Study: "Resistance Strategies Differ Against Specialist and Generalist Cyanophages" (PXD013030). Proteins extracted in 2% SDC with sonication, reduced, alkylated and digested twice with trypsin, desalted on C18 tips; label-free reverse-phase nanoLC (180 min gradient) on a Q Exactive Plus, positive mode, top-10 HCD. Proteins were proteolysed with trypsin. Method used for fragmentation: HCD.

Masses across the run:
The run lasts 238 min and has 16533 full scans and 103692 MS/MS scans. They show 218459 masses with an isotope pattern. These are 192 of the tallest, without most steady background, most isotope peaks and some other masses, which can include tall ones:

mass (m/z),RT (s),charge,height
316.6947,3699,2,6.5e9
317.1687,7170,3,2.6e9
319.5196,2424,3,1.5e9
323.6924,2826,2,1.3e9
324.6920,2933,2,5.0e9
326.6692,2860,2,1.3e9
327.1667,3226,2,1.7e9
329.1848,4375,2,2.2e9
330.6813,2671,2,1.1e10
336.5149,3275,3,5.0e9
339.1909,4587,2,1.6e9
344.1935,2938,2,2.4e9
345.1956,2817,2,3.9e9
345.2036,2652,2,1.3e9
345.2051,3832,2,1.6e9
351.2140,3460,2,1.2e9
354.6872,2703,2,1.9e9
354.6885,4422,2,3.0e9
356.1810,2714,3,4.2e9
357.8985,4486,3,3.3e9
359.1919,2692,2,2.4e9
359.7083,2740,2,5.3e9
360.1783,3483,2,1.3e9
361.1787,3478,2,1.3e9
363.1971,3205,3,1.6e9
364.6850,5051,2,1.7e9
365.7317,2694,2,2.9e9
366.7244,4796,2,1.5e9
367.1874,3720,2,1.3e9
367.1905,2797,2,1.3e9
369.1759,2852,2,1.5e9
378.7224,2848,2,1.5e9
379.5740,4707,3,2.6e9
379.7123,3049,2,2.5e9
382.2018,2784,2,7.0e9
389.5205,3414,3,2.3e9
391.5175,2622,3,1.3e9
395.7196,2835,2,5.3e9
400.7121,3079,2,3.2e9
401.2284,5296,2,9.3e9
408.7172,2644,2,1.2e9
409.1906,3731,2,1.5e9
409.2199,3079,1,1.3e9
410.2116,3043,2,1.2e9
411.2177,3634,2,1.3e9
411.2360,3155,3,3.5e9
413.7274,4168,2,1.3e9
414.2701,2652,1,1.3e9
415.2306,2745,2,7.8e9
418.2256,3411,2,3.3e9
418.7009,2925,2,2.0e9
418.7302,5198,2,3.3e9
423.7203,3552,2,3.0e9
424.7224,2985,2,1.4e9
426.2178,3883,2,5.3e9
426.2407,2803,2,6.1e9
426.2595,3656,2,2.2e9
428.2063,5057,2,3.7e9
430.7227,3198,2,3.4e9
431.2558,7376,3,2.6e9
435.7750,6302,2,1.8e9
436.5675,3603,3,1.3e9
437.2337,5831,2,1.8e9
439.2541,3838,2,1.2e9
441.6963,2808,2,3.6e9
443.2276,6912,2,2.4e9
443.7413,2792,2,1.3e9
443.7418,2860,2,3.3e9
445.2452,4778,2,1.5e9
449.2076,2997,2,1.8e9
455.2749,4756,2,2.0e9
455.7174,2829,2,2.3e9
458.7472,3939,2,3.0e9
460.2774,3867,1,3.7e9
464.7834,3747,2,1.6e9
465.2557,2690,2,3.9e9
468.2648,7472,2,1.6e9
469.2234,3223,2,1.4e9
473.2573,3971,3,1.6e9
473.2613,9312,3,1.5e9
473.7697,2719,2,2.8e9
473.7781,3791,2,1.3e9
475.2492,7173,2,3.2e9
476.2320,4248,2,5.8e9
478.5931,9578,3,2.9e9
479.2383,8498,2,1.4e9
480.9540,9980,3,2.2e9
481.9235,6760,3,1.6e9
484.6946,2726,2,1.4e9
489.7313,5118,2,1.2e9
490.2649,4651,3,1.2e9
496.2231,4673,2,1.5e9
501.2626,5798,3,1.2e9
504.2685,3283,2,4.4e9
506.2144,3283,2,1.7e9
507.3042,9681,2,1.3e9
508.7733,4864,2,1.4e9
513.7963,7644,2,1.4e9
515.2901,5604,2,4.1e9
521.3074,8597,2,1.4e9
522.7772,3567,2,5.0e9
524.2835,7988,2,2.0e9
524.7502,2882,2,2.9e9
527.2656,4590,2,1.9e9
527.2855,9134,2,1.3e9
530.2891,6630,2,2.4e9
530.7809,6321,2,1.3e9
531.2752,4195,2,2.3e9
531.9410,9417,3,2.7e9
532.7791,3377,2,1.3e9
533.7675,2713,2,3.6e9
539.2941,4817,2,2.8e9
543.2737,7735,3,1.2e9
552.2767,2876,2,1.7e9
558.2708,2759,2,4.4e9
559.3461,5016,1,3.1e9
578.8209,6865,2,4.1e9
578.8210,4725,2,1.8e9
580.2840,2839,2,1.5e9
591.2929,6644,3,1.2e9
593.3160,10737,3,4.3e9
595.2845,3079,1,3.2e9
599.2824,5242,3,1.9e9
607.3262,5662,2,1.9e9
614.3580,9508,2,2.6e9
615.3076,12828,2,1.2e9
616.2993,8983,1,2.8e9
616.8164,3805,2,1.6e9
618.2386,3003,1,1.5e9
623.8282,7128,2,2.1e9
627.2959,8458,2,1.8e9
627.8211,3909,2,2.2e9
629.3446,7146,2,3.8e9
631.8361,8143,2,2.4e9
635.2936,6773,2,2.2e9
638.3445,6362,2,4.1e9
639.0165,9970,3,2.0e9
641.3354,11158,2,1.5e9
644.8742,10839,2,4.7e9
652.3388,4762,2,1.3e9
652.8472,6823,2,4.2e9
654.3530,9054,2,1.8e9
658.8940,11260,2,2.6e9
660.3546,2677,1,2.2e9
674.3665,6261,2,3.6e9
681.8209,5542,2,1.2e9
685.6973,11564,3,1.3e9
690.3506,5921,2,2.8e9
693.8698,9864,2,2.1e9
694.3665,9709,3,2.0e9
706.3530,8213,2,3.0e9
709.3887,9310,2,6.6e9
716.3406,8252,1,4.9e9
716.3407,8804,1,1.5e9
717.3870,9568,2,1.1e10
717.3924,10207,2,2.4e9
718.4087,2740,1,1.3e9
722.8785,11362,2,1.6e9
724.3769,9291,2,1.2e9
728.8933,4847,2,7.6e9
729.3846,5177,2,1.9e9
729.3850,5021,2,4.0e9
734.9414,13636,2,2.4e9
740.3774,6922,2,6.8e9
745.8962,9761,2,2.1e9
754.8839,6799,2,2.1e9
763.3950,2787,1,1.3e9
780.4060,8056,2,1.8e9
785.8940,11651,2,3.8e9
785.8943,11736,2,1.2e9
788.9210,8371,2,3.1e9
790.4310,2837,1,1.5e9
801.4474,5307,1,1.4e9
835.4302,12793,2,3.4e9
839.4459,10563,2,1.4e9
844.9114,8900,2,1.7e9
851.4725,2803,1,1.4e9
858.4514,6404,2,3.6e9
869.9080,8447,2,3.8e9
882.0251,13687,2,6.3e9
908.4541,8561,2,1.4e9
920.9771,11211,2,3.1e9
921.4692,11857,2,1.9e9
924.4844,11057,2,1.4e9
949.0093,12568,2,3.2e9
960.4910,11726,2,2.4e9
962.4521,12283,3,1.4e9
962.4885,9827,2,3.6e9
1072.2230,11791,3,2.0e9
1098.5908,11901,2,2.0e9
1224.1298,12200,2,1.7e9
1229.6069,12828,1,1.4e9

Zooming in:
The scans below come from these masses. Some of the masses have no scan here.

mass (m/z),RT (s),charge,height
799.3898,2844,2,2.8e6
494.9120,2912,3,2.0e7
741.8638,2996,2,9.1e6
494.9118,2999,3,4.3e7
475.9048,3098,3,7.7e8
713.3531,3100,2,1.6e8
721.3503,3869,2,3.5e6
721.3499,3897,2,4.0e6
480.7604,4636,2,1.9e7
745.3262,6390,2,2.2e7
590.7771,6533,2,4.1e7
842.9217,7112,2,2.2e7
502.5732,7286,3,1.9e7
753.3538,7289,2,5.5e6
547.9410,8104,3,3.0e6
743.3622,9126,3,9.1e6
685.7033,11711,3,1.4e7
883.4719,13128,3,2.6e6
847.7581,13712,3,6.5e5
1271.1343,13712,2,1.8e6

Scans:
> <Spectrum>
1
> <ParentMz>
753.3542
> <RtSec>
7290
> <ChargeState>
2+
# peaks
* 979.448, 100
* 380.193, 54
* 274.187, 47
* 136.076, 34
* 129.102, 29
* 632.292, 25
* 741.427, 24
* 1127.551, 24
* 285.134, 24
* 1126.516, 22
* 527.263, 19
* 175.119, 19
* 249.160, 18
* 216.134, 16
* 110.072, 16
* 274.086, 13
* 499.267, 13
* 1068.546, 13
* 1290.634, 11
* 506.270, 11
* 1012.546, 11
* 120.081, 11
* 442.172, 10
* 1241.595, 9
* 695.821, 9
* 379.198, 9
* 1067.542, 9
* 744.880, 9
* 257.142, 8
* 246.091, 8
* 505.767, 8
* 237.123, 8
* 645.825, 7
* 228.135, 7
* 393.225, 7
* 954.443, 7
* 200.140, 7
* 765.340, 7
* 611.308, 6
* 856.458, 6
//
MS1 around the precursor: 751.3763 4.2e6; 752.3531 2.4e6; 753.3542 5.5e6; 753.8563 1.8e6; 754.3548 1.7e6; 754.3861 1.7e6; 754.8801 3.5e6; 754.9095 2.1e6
Likeliest peptide: IEHFPSSAEDFAR - 90%
Explained peaks:
m/z 175.119: y1
m/z 393.225: y3
m/z 979.448: y9
m/z 1126.516: y10
m/z 632.292: y11^2
m/z 380.193: b3
m/z 527.263: b4
m/z 499.267: a4
m/z 110.072: imm(H)
m/z 120.081: imm(F)

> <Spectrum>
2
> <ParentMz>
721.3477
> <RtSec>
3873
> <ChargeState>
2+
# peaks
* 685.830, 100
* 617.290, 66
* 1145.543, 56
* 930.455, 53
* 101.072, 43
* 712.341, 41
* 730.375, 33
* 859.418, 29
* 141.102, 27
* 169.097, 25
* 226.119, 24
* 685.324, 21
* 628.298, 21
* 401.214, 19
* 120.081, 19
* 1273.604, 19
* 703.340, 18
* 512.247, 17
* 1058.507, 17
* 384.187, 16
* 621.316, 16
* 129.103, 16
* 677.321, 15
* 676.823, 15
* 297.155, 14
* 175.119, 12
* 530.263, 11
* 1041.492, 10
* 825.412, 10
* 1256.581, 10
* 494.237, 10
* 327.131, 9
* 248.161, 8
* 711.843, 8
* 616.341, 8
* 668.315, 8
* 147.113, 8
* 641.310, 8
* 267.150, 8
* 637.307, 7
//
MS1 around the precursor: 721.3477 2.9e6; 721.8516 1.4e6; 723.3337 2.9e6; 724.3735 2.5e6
Likeliest peptide: APQSQAEISEH(ox)TK - 90%
Explained peaks:
m/z 147.113: y1
m/z 248.161: y2
m/z 401.214: y3
m/z 530.263: y4
m/z 617.290: y5
m/z 730.375: y6
m/z 859.418: y7
m/z 930.455: y8
m/z 1058.507: y9
m/z 1145.543: y10
m/z 1273.604: y11
m/z 637.307: y11^2
m/z 685.830: y12^2
m/z 169.097: b2
m/z 297.155: b3
m/z 384.187: b4
m/z 512.247: b5
m/z 825.412: b8
m/z 1041.492: b10
m/z 129.103: y1-18
m/z 1256.581: y11-17
m/z 628.298: y11-18^2
m/z 676.823: y12-18^2
m/z 677.321: y12-17^2
m/z 494.237: b5-18
m/z 141.102: a2
m/z 712.341: precursor-18^2
m/z 226.119: internal PQ
m/z 101.072: imm(Q)

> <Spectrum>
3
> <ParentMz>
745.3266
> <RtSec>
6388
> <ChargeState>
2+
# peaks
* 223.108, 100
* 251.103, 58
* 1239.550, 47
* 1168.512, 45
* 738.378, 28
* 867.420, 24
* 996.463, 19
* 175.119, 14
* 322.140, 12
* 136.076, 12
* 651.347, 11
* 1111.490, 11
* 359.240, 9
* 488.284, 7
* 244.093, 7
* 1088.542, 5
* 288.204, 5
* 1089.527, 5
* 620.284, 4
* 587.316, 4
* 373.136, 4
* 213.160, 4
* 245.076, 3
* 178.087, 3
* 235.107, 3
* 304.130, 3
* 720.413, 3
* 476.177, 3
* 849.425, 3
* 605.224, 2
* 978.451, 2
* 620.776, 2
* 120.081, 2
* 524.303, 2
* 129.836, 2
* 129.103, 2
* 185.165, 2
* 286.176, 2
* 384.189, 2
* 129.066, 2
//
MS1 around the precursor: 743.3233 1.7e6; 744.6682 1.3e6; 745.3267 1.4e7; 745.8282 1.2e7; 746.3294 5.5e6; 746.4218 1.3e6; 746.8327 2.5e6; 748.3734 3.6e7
Likeliest peptide: SYAGDEESYEAIR - 99%
Explained peaks:
m/z 175.119: y1
m/z 288.204: y2
m/z 359.240: y3
m/z 488.284: y4
m/z 651.347: y5
m/z 738.378: y6
m/z 867.420: y7
m/z 996.463: y8
m/z 1111.490: y9
m/z 1168.512: y10
m/z 1239.550: y11
m/z 620.284: y11^2
m/z 251.103: b2
m/z 322.140: b3
m/z 978.451: y8-18
m/z 304.130: b3-18
m/z 476.177: b5-18
m/z 605.224: b6-18
m/z 223.108: a2
m/z 129.066: internal AG
m/z 235.107: internal YA
m/z 244.093: internal AGD
m/z 245.076: internal DE
m/z 373.136: internal AGDE
m/z 136.076: imm(Y)

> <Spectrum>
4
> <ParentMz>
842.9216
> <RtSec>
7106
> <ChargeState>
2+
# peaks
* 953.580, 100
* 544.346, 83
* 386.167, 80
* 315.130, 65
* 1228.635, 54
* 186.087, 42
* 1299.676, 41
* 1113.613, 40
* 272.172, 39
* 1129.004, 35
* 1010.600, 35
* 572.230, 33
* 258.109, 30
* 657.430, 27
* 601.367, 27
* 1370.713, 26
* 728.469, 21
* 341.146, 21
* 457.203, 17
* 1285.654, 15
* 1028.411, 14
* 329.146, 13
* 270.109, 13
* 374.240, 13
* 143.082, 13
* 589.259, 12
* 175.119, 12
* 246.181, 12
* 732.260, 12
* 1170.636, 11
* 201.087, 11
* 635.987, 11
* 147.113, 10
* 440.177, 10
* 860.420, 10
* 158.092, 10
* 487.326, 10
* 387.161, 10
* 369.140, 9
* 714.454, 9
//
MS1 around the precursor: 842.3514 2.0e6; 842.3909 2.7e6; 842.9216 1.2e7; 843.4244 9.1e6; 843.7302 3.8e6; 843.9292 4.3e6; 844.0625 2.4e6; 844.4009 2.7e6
Likeliest peptide: (cam)-AGEAADC(cam)PQAIGLQVK - 65%; or other - 35%
Explained peaks:
m/z 147.113: y1
m/z 246.181: y2
m/z 374.240: y3
m/z 487.326: y4
m/z 544.346: y5
m/z 657.430: y6
m/z 728.469: y7
m/z 953.580: y9
m/z 1113.613: y10
m/z 1228.635: y11
m/z 1299.676: y12
m/z 1370.713: y13
m/z 186.087: b2
m/z 315.130: b3
m/z 386.167: b4
m/z 457.203: b5
m/z 572.230: b6
m/z 732.260: b7
m/z 1028.411: b10
m/z 158.092: a2
m/z 143.082: internal AA
m/z 201.087: internal EA
m/z 258.109: internal GEA
m/z 329.146: internal GEAA

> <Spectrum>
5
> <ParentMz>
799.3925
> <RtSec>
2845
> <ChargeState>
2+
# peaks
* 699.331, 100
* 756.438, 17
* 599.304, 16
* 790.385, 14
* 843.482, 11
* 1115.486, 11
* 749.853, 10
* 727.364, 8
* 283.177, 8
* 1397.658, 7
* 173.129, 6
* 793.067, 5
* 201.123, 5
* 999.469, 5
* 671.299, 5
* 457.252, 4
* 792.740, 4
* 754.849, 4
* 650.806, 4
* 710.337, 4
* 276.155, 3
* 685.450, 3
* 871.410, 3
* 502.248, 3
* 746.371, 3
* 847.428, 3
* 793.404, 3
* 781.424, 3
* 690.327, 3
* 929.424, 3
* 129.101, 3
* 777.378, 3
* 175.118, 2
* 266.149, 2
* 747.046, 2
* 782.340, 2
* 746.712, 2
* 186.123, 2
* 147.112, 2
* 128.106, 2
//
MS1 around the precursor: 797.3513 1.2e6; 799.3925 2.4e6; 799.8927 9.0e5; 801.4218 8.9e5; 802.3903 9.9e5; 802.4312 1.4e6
Likeliest peptide: VTPK(cam)GESDQPPEEK - 70%; or other - 30%
Explained peaks:
m/z 147.112: y1
m/z 276.155: y2
m/z 502.248: y4
m/z 599.304: y5
m/z 727.364: y6
m/z 929.424: y8
m/z 1115.486: y10
m/z 650.806: y11^2
m/z 1397.658: y12
m/z 699.331: y12^2
m/z 749.853: y13^2
m/z 201.123: b2
m/z 871.410: b8
m/z 999.469: b9
m/z 129.101: y1-18
m/z 710.337: y6-17
m/z 690.327: y12-18^2
m/z 173.129: a2
m/z 790.385: precursor-18^2
m/z 283.177: internal PK(cam)
m/z 671.299: internal PK(cam)GESD

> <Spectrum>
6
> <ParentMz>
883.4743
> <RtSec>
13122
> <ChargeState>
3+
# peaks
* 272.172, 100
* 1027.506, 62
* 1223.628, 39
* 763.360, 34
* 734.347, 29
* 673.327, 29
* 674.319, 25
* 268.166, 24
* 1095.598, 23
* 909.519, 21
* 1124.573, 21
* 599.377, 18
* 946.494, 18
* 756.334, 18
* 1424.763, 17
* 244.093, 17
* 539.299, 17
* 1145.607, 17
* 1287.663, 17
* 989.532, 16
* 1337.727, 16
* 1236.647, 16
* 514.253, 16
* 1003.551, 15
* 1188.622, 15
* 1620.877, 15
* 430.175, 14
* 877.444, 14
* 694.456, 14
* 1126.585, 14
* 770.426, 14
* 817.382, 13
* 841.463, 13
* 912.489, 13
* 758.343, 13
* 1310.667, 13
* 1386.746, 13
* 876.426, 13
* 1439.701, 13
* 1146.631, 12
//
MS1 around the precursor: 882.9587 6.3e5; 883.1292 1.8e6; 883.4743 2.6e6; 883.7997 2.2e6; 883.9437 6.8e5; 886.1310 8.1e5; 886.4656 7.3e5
Likeliest peptide: RLQPALETWLESPVPLIDSDDPR isolated at M+1 - 90%
Explained peaks:
m/z 272.172: y2
m/z 817.382: y7
m/z 1027.506: y9
m/z 514.253: y9^2
m/z 1126.585: y10
m/z 1223.628: y11
m/z 1310.667: y12
m/z 1439.701: y13
m/z 909.519: b8
m/z 1095.598: b9
m/z 1337.727: b11
m/z 1424.763: b12
m/z 1620.877: b14
m/z 1188.622: b21^2
m/z 539.299: b9-18^2
m/z 877.444: precursor-17^3

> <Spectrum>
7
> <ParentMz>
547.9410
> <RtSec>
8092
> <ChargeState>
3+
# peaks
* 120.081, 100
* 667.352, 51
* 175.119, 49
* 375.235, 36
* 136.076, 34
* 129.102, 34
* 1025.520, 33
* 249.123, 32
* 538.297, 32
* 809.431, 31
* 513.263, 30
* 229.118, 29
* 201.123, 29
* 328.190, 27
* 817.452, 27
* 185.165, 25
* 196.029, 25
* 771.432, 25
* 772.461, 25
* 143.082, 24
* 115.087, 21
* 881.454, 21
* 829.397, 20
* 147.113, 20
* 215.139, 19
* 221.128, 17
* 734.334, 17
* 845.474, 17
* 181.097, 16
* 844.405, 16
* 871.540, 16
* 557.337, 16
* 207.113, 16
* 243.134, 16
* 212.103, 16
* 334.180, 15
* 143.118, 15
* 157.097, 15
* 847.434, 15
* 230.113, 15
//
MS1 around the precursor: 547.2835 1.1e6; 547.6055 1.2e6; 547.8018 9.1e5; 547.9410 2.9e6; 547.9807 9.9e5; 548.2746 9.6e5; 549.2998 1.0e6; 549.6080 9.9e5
Likeliest peptide: AAEPTFPVAVEMHSR - 90%
Explained peaks:
m/z 175.119: y1
m/z 829.397: y7
m/z 1025.520: y9
m/z 513.263: y9^2
m/z 143.082: b2
m/z 115.087: a2
m/z 120.081: imm(F)

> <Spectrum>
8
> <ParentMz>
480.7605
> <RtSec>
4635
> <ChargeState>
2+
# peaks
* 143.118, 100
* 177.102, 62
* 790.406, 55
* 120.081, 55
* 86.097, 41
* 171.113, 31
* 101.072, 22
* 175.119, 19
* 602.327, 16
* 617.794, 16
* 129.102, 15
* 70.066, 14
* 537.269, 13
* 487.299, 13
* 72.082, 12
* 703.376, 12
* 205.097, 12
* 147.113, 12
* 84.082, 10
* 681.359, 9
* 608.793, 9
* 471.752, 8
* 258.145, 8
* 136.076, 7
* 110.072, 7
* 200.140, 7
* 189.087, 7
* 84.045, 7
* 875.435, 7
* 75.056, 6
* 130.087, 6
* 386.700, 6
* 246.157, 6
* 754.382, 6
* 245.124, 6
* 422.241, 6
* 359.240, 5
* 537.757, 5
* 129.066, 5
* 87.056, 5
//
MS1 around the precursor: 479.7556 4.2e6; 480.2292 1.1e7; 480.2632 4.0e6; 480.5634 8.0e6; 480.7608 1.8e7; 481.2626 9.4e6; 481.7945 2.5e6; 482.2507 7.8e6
Likeliest peptide: GISTDQLAR - 99%
Explained peaks:
m/z 175.119: y1
m/z 246.157: y2
m/z 359.240: y3
m/z 487.299: y4
m/z 602.327: y5
m/z 703.376: y6
m/z 790.406: y7
m/z 171.113: b2
m/z 258.145: b3
m/z 386.700: y7-18^2
m/z 143.118: a2
m/z 471.752: precursor-18^2
m/z 189.087: internal ST
m/z 84.045: imm(Q-17)
m/z 86.097: imm(L/I)
m/z 101.072: imm(Q)

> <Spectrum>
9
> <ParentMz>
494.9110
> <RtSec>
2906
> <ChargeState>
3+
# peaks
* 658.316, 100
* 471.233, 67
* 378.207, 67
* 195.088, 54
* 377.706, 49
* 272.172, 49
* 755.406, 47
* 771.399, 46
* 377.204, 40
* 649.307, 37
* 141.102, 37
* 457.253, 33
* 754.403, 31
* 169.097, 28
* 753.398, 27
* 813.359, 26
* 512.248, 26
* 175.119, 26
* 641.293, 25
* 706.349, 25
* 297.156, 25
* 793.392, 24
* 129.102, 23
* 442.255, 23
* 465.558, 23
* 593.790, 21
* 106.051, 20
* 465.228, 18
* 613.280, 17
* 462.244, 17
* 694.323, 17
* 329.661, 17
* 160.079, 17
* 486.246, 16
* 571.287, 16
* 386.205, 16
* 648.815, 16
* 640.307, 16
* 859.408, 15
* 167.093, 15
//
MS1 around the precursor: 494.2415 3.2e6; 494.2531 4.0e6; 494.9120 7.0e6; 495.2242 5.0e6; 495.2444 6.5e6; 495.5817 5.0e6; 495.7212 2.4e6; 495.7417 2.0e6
Relative to scan 2, the neutral mass is about 41.03 Da heavier. Shared peaks include scan 2's b2, b3 and b5. Shifted by that mass, divided by the ion's charge: that scan's y4 to 571.287, y5 to 658.316, y6 to 771.399, y12^2 to 706.349.
Likeliest peptide: APQSQAEISEH(cam)TK - 60%; or APQSQAEISE(cam)HTK - 15%; or other - 25%
These differ only in where the modification sits.
Explained peaks for the leading candidate:
m/z 571.287: y4
m/z 658.316: y5
m/z 329.661: y5^2
m/z 771.399: y6
m/z 386.205: y6^2
m/z 486.246: y8^2
m/z 593.790: y10^2
m/z 706.349: y12^2
m/z 471.233: y12^3
m/z 169.097: b2
m/z 297.156: b3
m/z 512.248: b5
m/z 129.102: y1-18
m/z 640.307: y5-18
m/z 641.293: y5-17
m/z 753.398: y6-18
m/z 377.204: y6-18^2
m/z 648.815: y11-18^2
m/z 649.307: y11-17^2
m/z 694.323: b7-18
m/z 141.102: a2

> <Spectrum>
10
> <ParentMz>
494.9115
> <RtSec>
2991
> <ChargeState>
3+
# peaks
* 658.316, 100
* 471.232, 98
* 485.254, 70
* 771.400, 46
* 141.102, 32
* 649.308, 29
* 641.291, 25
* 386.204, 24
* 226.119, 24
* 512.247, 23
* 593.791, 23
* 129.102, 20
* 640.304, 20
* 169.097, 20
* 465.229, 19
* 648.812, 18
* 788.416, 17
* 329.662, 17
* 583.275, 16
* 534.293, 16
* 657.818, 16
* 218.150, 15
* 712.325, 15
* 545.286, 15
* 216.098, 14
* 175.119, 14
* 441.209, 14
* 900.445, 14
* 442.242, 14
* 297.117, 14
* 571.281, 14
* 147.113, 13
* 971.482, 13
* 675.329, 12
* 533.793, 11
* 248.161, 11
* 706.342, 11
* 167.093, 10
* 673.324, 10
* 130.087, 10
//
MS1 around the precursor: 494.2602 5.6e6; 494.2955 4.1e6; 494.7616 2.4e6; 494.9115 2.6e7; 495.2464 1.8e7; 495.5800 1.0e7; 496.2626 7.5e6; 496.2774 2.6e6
Compared with scan 2, this peptide measures about 41.03 Da heavier. The peaks in common include scan 2's b2, b5, y1 and y2. Shifted by that mass: that scan's y3 to 442.242, y4 to 571.281, y5 to 658.316, y6 to 771.400, y7 to 900.445.
Likeliest peptide: APQSQAEISEH(cam)TK - 90%
Explained peaks:
m/z 147.113: y1
m/z 248.161: y2
m/z 442.242: y3
m/z 571.281: y4
m/z 658.316: y5
m/z 329.662: y5^2
m/z 771.400: y6
m/z 386.204: y6^2
m/z 900.445: y7
m/z 971.482: y8
m/z 593.791: y10^2
m/z 657.818: y11^2
m/z 706.342: y12^2
m/z 471.232: y12^3
m/z 169.097: b2
m/z 512.247: b5
m/z 712.325: b7
m/z 129.102: y1-18
m/z 130.087: y1-17
m/z 640.304: y5-18
m/z 641.291: y5-17
m/z 648.812: y11-18^2
m/z 649.308: y11-17^2
m/z 141.102: a2
m/z 216.098: internal QS
m/z 226.119: internal PQ
m/z 441.209: internal PQSQ

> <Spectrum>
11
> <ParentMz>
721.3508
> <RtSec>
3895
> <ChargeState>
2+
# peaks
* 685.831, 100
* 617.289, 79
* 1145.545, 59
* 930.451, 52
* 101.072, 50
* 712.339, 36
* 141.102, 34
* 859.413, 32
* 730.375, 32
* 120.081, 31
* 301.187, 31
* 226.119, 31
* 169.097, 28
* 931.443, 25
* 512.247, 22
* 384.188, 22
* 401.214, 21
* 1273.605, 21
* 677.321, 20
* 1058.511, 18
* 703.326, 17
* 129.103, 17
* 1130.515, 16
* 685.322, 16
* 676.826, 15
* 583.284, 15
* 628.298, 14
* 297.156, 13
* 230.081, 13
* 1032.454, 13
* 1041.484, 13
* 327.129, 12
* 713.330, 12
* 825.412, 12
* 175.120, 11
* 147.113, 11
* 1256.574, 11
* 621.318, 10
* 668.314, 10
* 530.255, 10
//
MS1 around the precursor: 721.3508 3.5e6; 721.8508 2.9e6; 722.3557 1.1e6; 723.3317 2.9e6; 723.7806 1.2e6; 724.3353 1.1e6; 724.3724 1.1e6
The same precursor as scan 2 and at about the same time. The peaks in common include scan 2's y5, y6, y7, y8, y9, y10, y11 and y12^2.
Likeliest peptide: APQSQAEISEH(ox)TK - 75%; or other - 25%
Explained peaks:
m/z 147.113: y1
m/z 401.214: y3
m/z 530.255: y4
m/z 617.289: y5
m/z 730.375: y6
m/z 859.413: y7
m/z 930.451: y8
m/z 1058.511: y9
m/z 1145.545: y10
m/z 1273.605: y11
m/z 685.831: y12^2
m/z 169.097: b2
m/z 297.156: b3
m/z 384.188: b4
m/z 512.247: b5
m/z 583.284: b6
m/z 825.412: b8
m/z 1041.484: b10
m/z 129.103: y1-18
m/z 1256.574: y11-17
m/z 628.298: y11-18^2
m/z 676.826: y12-18^2
m/z 677.321: y12-17^2
m/z 141.102: a2
m/z 226.119: internal PQ
m/z 101.072: imm(Q)

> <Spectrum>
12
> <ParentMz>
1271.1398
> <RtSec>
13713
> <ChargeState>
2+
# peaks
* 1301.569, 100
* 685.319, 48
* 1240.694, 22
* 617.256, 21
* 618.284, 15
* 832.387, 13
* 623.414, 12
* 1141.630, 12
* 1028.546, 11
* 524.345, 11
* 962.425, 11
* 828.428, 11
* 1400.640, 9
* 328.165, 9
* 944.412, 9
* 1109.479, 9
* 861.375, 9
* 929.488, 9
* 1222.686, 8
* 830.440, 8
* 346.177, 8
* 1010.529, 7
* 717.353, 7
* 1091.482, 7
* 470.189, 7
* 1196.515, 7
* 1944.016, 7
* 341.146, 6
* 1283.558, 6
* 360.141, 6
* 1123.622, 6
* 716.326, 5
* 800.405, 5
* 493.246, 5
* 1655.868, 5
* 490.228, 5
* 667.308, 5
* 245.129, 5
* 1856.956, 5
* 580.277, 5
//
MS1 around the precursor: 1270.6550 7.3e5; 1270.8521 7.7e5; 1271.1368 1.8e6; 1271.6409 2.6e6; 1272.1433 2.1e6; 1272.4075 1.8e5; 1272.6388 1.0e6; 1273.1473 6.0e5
Likeliest peptide: GGIDFQPITVLVPGGEEFPFTFSS - 90%
Explained peaks:
m/z 685.319: y6
m/z 832.387: y7
m/z 1301.569: y12
m/z 1400.640: y13
m/z 490.228: b5
m/z 618.284: b6
m/z 828.428: b8
m/z 929.488: b9
m/z 1028.546: b10
m/z 1141.630: b11
m/z 1240.694: b12
m/z 1856.956: b18
m/z 667.308: y6-18
m/z 1283.558: y12-18
m/z 1010.529: b10-18
m/z 1123.622: b11-18
m/z 1222.686: b12-18
m/z 245.129: internal FP
m/z 328.165: internal PFT-18
m/z 341.146: internal PGGE
m/z 346.177: internal PFT
m/z 470.189: internal PGGEE
m/z 493.246: internal FPFT
m/z 524.345: internal PITVL
m/z 580.277: internal PFTFS
m/z 617.256: internal PGGEEF
m/z 623.414: internal PITVLV

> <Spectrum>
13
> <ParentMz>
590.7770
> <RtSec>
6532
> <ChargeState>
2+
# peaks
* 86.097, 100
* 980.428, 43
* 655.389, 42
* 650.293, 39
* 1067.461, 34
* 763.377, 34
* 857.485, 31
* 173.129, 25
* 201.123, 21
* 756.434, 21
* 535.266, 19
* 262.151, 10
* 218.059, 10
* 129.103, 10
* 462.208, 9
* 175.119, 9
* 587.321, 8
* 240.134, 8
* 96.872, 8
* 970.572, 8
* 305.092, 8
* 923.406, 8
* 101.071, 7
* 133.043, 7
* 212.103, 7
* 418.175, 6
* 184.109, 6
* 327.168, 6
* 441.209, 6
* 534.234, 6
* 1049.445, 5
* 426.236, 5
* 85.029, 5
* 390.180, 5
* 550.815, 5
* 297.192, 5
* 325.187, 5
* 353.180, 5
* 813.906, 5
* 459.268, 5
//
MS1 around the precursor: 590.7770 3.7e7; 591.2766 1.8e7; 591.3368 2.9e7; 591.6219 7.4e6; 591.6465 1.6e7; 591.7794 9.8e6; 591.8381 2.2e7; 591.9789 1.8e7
Likeliest peptide: LSGC(cam)LDC(cam)LSR - 99%
Explained peaks:
m/z 175.119: y1
m/z 262.151: y2
m/z 535.266: y4
m/z 650.293: y5
m/z 763.377: y6
m/z 923.406: y7
m/z 462.208: y7^2
m/z 980.428: y8
m/z 1067.461: y9
m/z 534.234: y9^2
m/z 201.123: b2
m/z 418.175: b4
m/z 1049.445: y9-18
m/z 240.134: b3-18
m/z 173.129: a2
m/z 390.180: a4
m/z 218.059: internal GC(cam)
m/z 305.092: internal SGC(cam)
m/z 86.097: imm(L/I)
m/z 133.043: imm(C(cam))

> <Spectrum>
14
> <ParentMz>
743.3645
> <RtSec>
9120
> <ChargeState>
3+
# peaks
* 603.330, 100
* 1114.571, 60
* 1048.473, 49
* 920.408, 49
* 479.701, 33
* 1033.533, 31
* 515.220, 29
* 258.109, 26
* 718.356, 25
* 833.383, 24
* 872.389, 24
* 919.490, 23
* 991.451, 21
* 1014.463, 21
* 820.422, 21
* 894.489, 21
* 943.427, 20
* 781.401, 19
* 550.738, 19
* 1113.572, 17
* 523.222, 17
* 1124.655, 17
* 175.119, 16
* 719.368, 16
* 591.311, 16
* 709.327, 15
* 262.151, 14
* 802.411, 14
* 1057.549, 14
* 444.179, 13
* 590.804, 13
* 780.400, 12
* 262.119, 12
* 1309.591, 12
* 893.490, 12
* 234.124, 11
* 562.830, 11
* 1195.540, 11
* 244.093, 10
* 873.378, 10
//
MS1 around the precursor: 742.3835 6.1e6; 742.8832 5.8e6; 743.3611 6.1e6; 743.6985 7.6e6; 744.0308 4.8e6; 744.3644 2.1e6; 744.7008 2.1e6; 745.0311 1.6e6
Likeliest peptide: KAYLDQTVNFGASDDPMISR - 99%
Explained peaks:
m/z 175.119: y1
m/z 262.151: y2
m/z 603.330: y5
m/z 718.356: y6
m/z 833.383: y7
m/z 920.408: y8
m/z 991.451: y9
m/z 1048.473: y10
m/z 1195.540: y11
m/z 1309.591: y12
m/z 591.311: b5
m/z 719.368: b6
m/z 820.422: b7
m/z 919.490: b8
m/z 1033.533: b9
m/z 590.804: b10^2
m/z 802.411: b7-18
m/z 234.124: internal NF-28
m/z 244.093: internal DQ
m/z 262.119: internal NF
Likely interfering peptide: EGAIGYLNQSYIR, 2+, precursor 742.38. Ions: b3 258.109, y6 780.400, y7 893.490, y9 1113.572

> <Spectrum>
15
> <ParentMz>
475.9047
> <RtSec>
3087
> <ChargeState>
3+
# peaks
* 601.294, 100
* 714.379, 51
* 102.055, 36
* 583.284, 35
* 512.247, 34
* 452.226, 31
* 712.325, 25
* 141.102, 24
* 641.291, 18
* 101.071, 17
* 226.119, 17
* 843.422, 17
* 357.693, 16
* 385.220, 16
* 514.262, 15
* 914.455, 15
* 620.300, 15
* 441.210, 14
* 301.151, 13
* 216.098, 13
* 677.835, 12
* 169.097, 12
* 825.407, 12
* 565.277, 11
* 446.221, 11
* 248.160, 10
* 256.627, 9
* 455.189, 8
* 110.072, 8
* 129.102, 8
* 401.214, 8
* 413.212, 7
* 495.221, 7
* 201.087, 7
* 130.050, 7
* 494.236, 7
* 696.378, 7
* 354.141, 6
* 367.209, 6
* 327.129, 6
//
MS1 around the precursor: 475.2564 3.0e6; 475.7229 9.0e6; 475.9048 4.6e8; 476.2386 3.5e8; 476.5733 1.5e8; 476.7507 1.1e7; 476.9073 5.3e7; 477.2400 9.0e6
Against scan 10, the neutral mass is about 57.02 Da lighter. Shared peaks include scan 10's b2, b5, b7 and y2. Moved by the same mass, divided by the ion's charge: scan 10's y3 to 385.220, y4 to 514.262, y5 to 601.294, y5^2 to 301.151, y6 to 714.379.
Likeliest peptide: APQSQAEISEHTK - 99%
Explained peaks:
m/z 248.160: y2
m/z 385.220: y3
m/z 514.262: y4
m/z 601.294: y5
m/z 301.151: y5^2
m/z 714.379: y6
m/z 357.693: y6^2
m/z 843.422: y7
m/z 914.455: y8
m/z 565.277: y10^2
m/z 677.835: y12^2
m/z 452.226: y12^3
m/z 169.097: b2
m/z 512.247: b5
m/z 583.284: b6
m/z 712.325: b7
m/z 825.407: b8
m/z 129.102: y1-18
m/z 367.209: y3-18
m/z 413.212: y7-18^2
m/z 620.300: y11-18^2
m/z 494.236: b5-18
m/z 495.221: b5-17
m/z 141.102: a2
m/z 201.087: internal AE
m/z 216.098: internal QS
m/z 226.119: internal PQ
m/z 354.141: internal SEH
m/z 441.210: internal PQSQ
m/z 455.189: internal SEHT
m/z 641.291: internal PQSQAE
m/z 101.071: imm(Q)
m/z 102.055: imm(E)
m/z 110.072: imm(H)

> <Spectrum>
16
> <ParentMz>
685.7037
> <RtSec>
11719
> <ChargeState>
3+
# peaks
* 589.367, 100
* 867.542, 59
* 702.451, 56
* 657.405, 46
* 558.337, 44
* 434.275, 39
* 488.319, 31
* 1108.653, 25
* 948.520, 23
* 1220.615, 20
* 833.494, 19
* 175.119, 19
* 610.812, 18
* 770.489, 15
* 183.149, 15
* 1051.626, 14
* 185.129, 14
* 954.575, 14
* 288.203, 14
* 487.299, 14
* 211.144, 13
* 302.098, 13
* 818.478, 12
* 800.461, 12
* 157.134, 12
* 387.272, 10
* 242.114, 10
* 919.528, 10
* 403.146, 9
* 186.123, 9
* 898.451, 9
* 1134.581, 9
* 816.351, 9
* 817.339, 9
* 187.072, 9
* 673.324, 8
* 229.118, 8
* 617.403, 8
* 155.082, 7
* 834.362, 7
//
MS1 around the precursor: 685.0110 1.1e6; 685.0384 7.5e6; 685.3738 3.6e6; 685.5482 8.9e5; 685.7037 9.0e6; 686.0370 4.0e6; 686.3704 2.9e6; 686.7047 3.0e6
Likeliest peptide: LDFNENTIGPSPLVAQALR - 99%
Explained peaks:
m/z 175.119: y1
m/z 288.203: y2
m/z 487.299: y4
m/z 558.337: y5
m/z 657.405: y6
m/z 770.489: y7
m/z 867.542: y8
m/z 434.275: y8^2
m/z 954.575: y9
m/z 1051.626: y10
m/z 1108.653: y11
m/z 229.118: b2
m/z 834.362: b7
m/z 816.351: b7-18
m/z 817.339: b7-17
m/z 155.082: internal GP
m/z 157.134: internal AL-28
m/z 183.149: internal PL-28
m/z 185.129: internal AL
m/z 211.144: internal PL
m/z 242.114: internal GPS

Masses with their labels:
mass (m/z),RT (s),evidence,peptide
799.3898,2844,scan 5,VTPK(cam)GESDQPPEEK (uncertain)
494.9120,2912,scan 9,APQSQAEISEH(cam)TK (uncertain)
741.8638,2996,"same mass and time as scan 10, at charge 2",APQSQAEISEH(cam)TK
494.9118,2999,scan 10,APQSQAEISEH(cam)TK
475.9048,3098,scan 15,APQSQAEISEHTK
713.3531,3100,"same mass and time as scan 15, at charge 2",APQSQAEISEHTK
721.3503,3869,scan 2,APQSQAEISEH(ox)TK
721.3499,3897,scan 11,APQSQAEISEH(ox)TK (uncertain)
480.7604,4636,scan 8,GISTDQLAR
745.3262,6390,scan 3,SYAGDEESYEAIR
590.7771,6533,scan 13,LSGC(cam)LDC(cam)LSR
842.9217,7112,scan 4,(cam)-AGEAADC(cam)PQAIGLQVK (uncertain)
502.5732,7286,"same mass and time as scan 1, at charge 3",IEHFPSSAEDFAR
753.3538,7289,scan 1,IEHFPSSAEDFAR
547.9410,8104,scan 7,AAEPTFPVAVEMHSR
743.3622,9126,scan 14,KAYLDQTVNFGASDDPMISR
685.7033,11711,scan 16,LDFNENTIGPSPLVAQALR
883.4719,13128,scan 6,RLQPALETWLESPVPLIDSDDPR isolated at M+1
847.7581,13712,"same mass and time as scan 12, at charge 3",GGIDFQPITVLVPGGEEFPFTFSS
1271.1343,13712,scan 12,GGIDFQPITVLVPGGEEFPFTFSS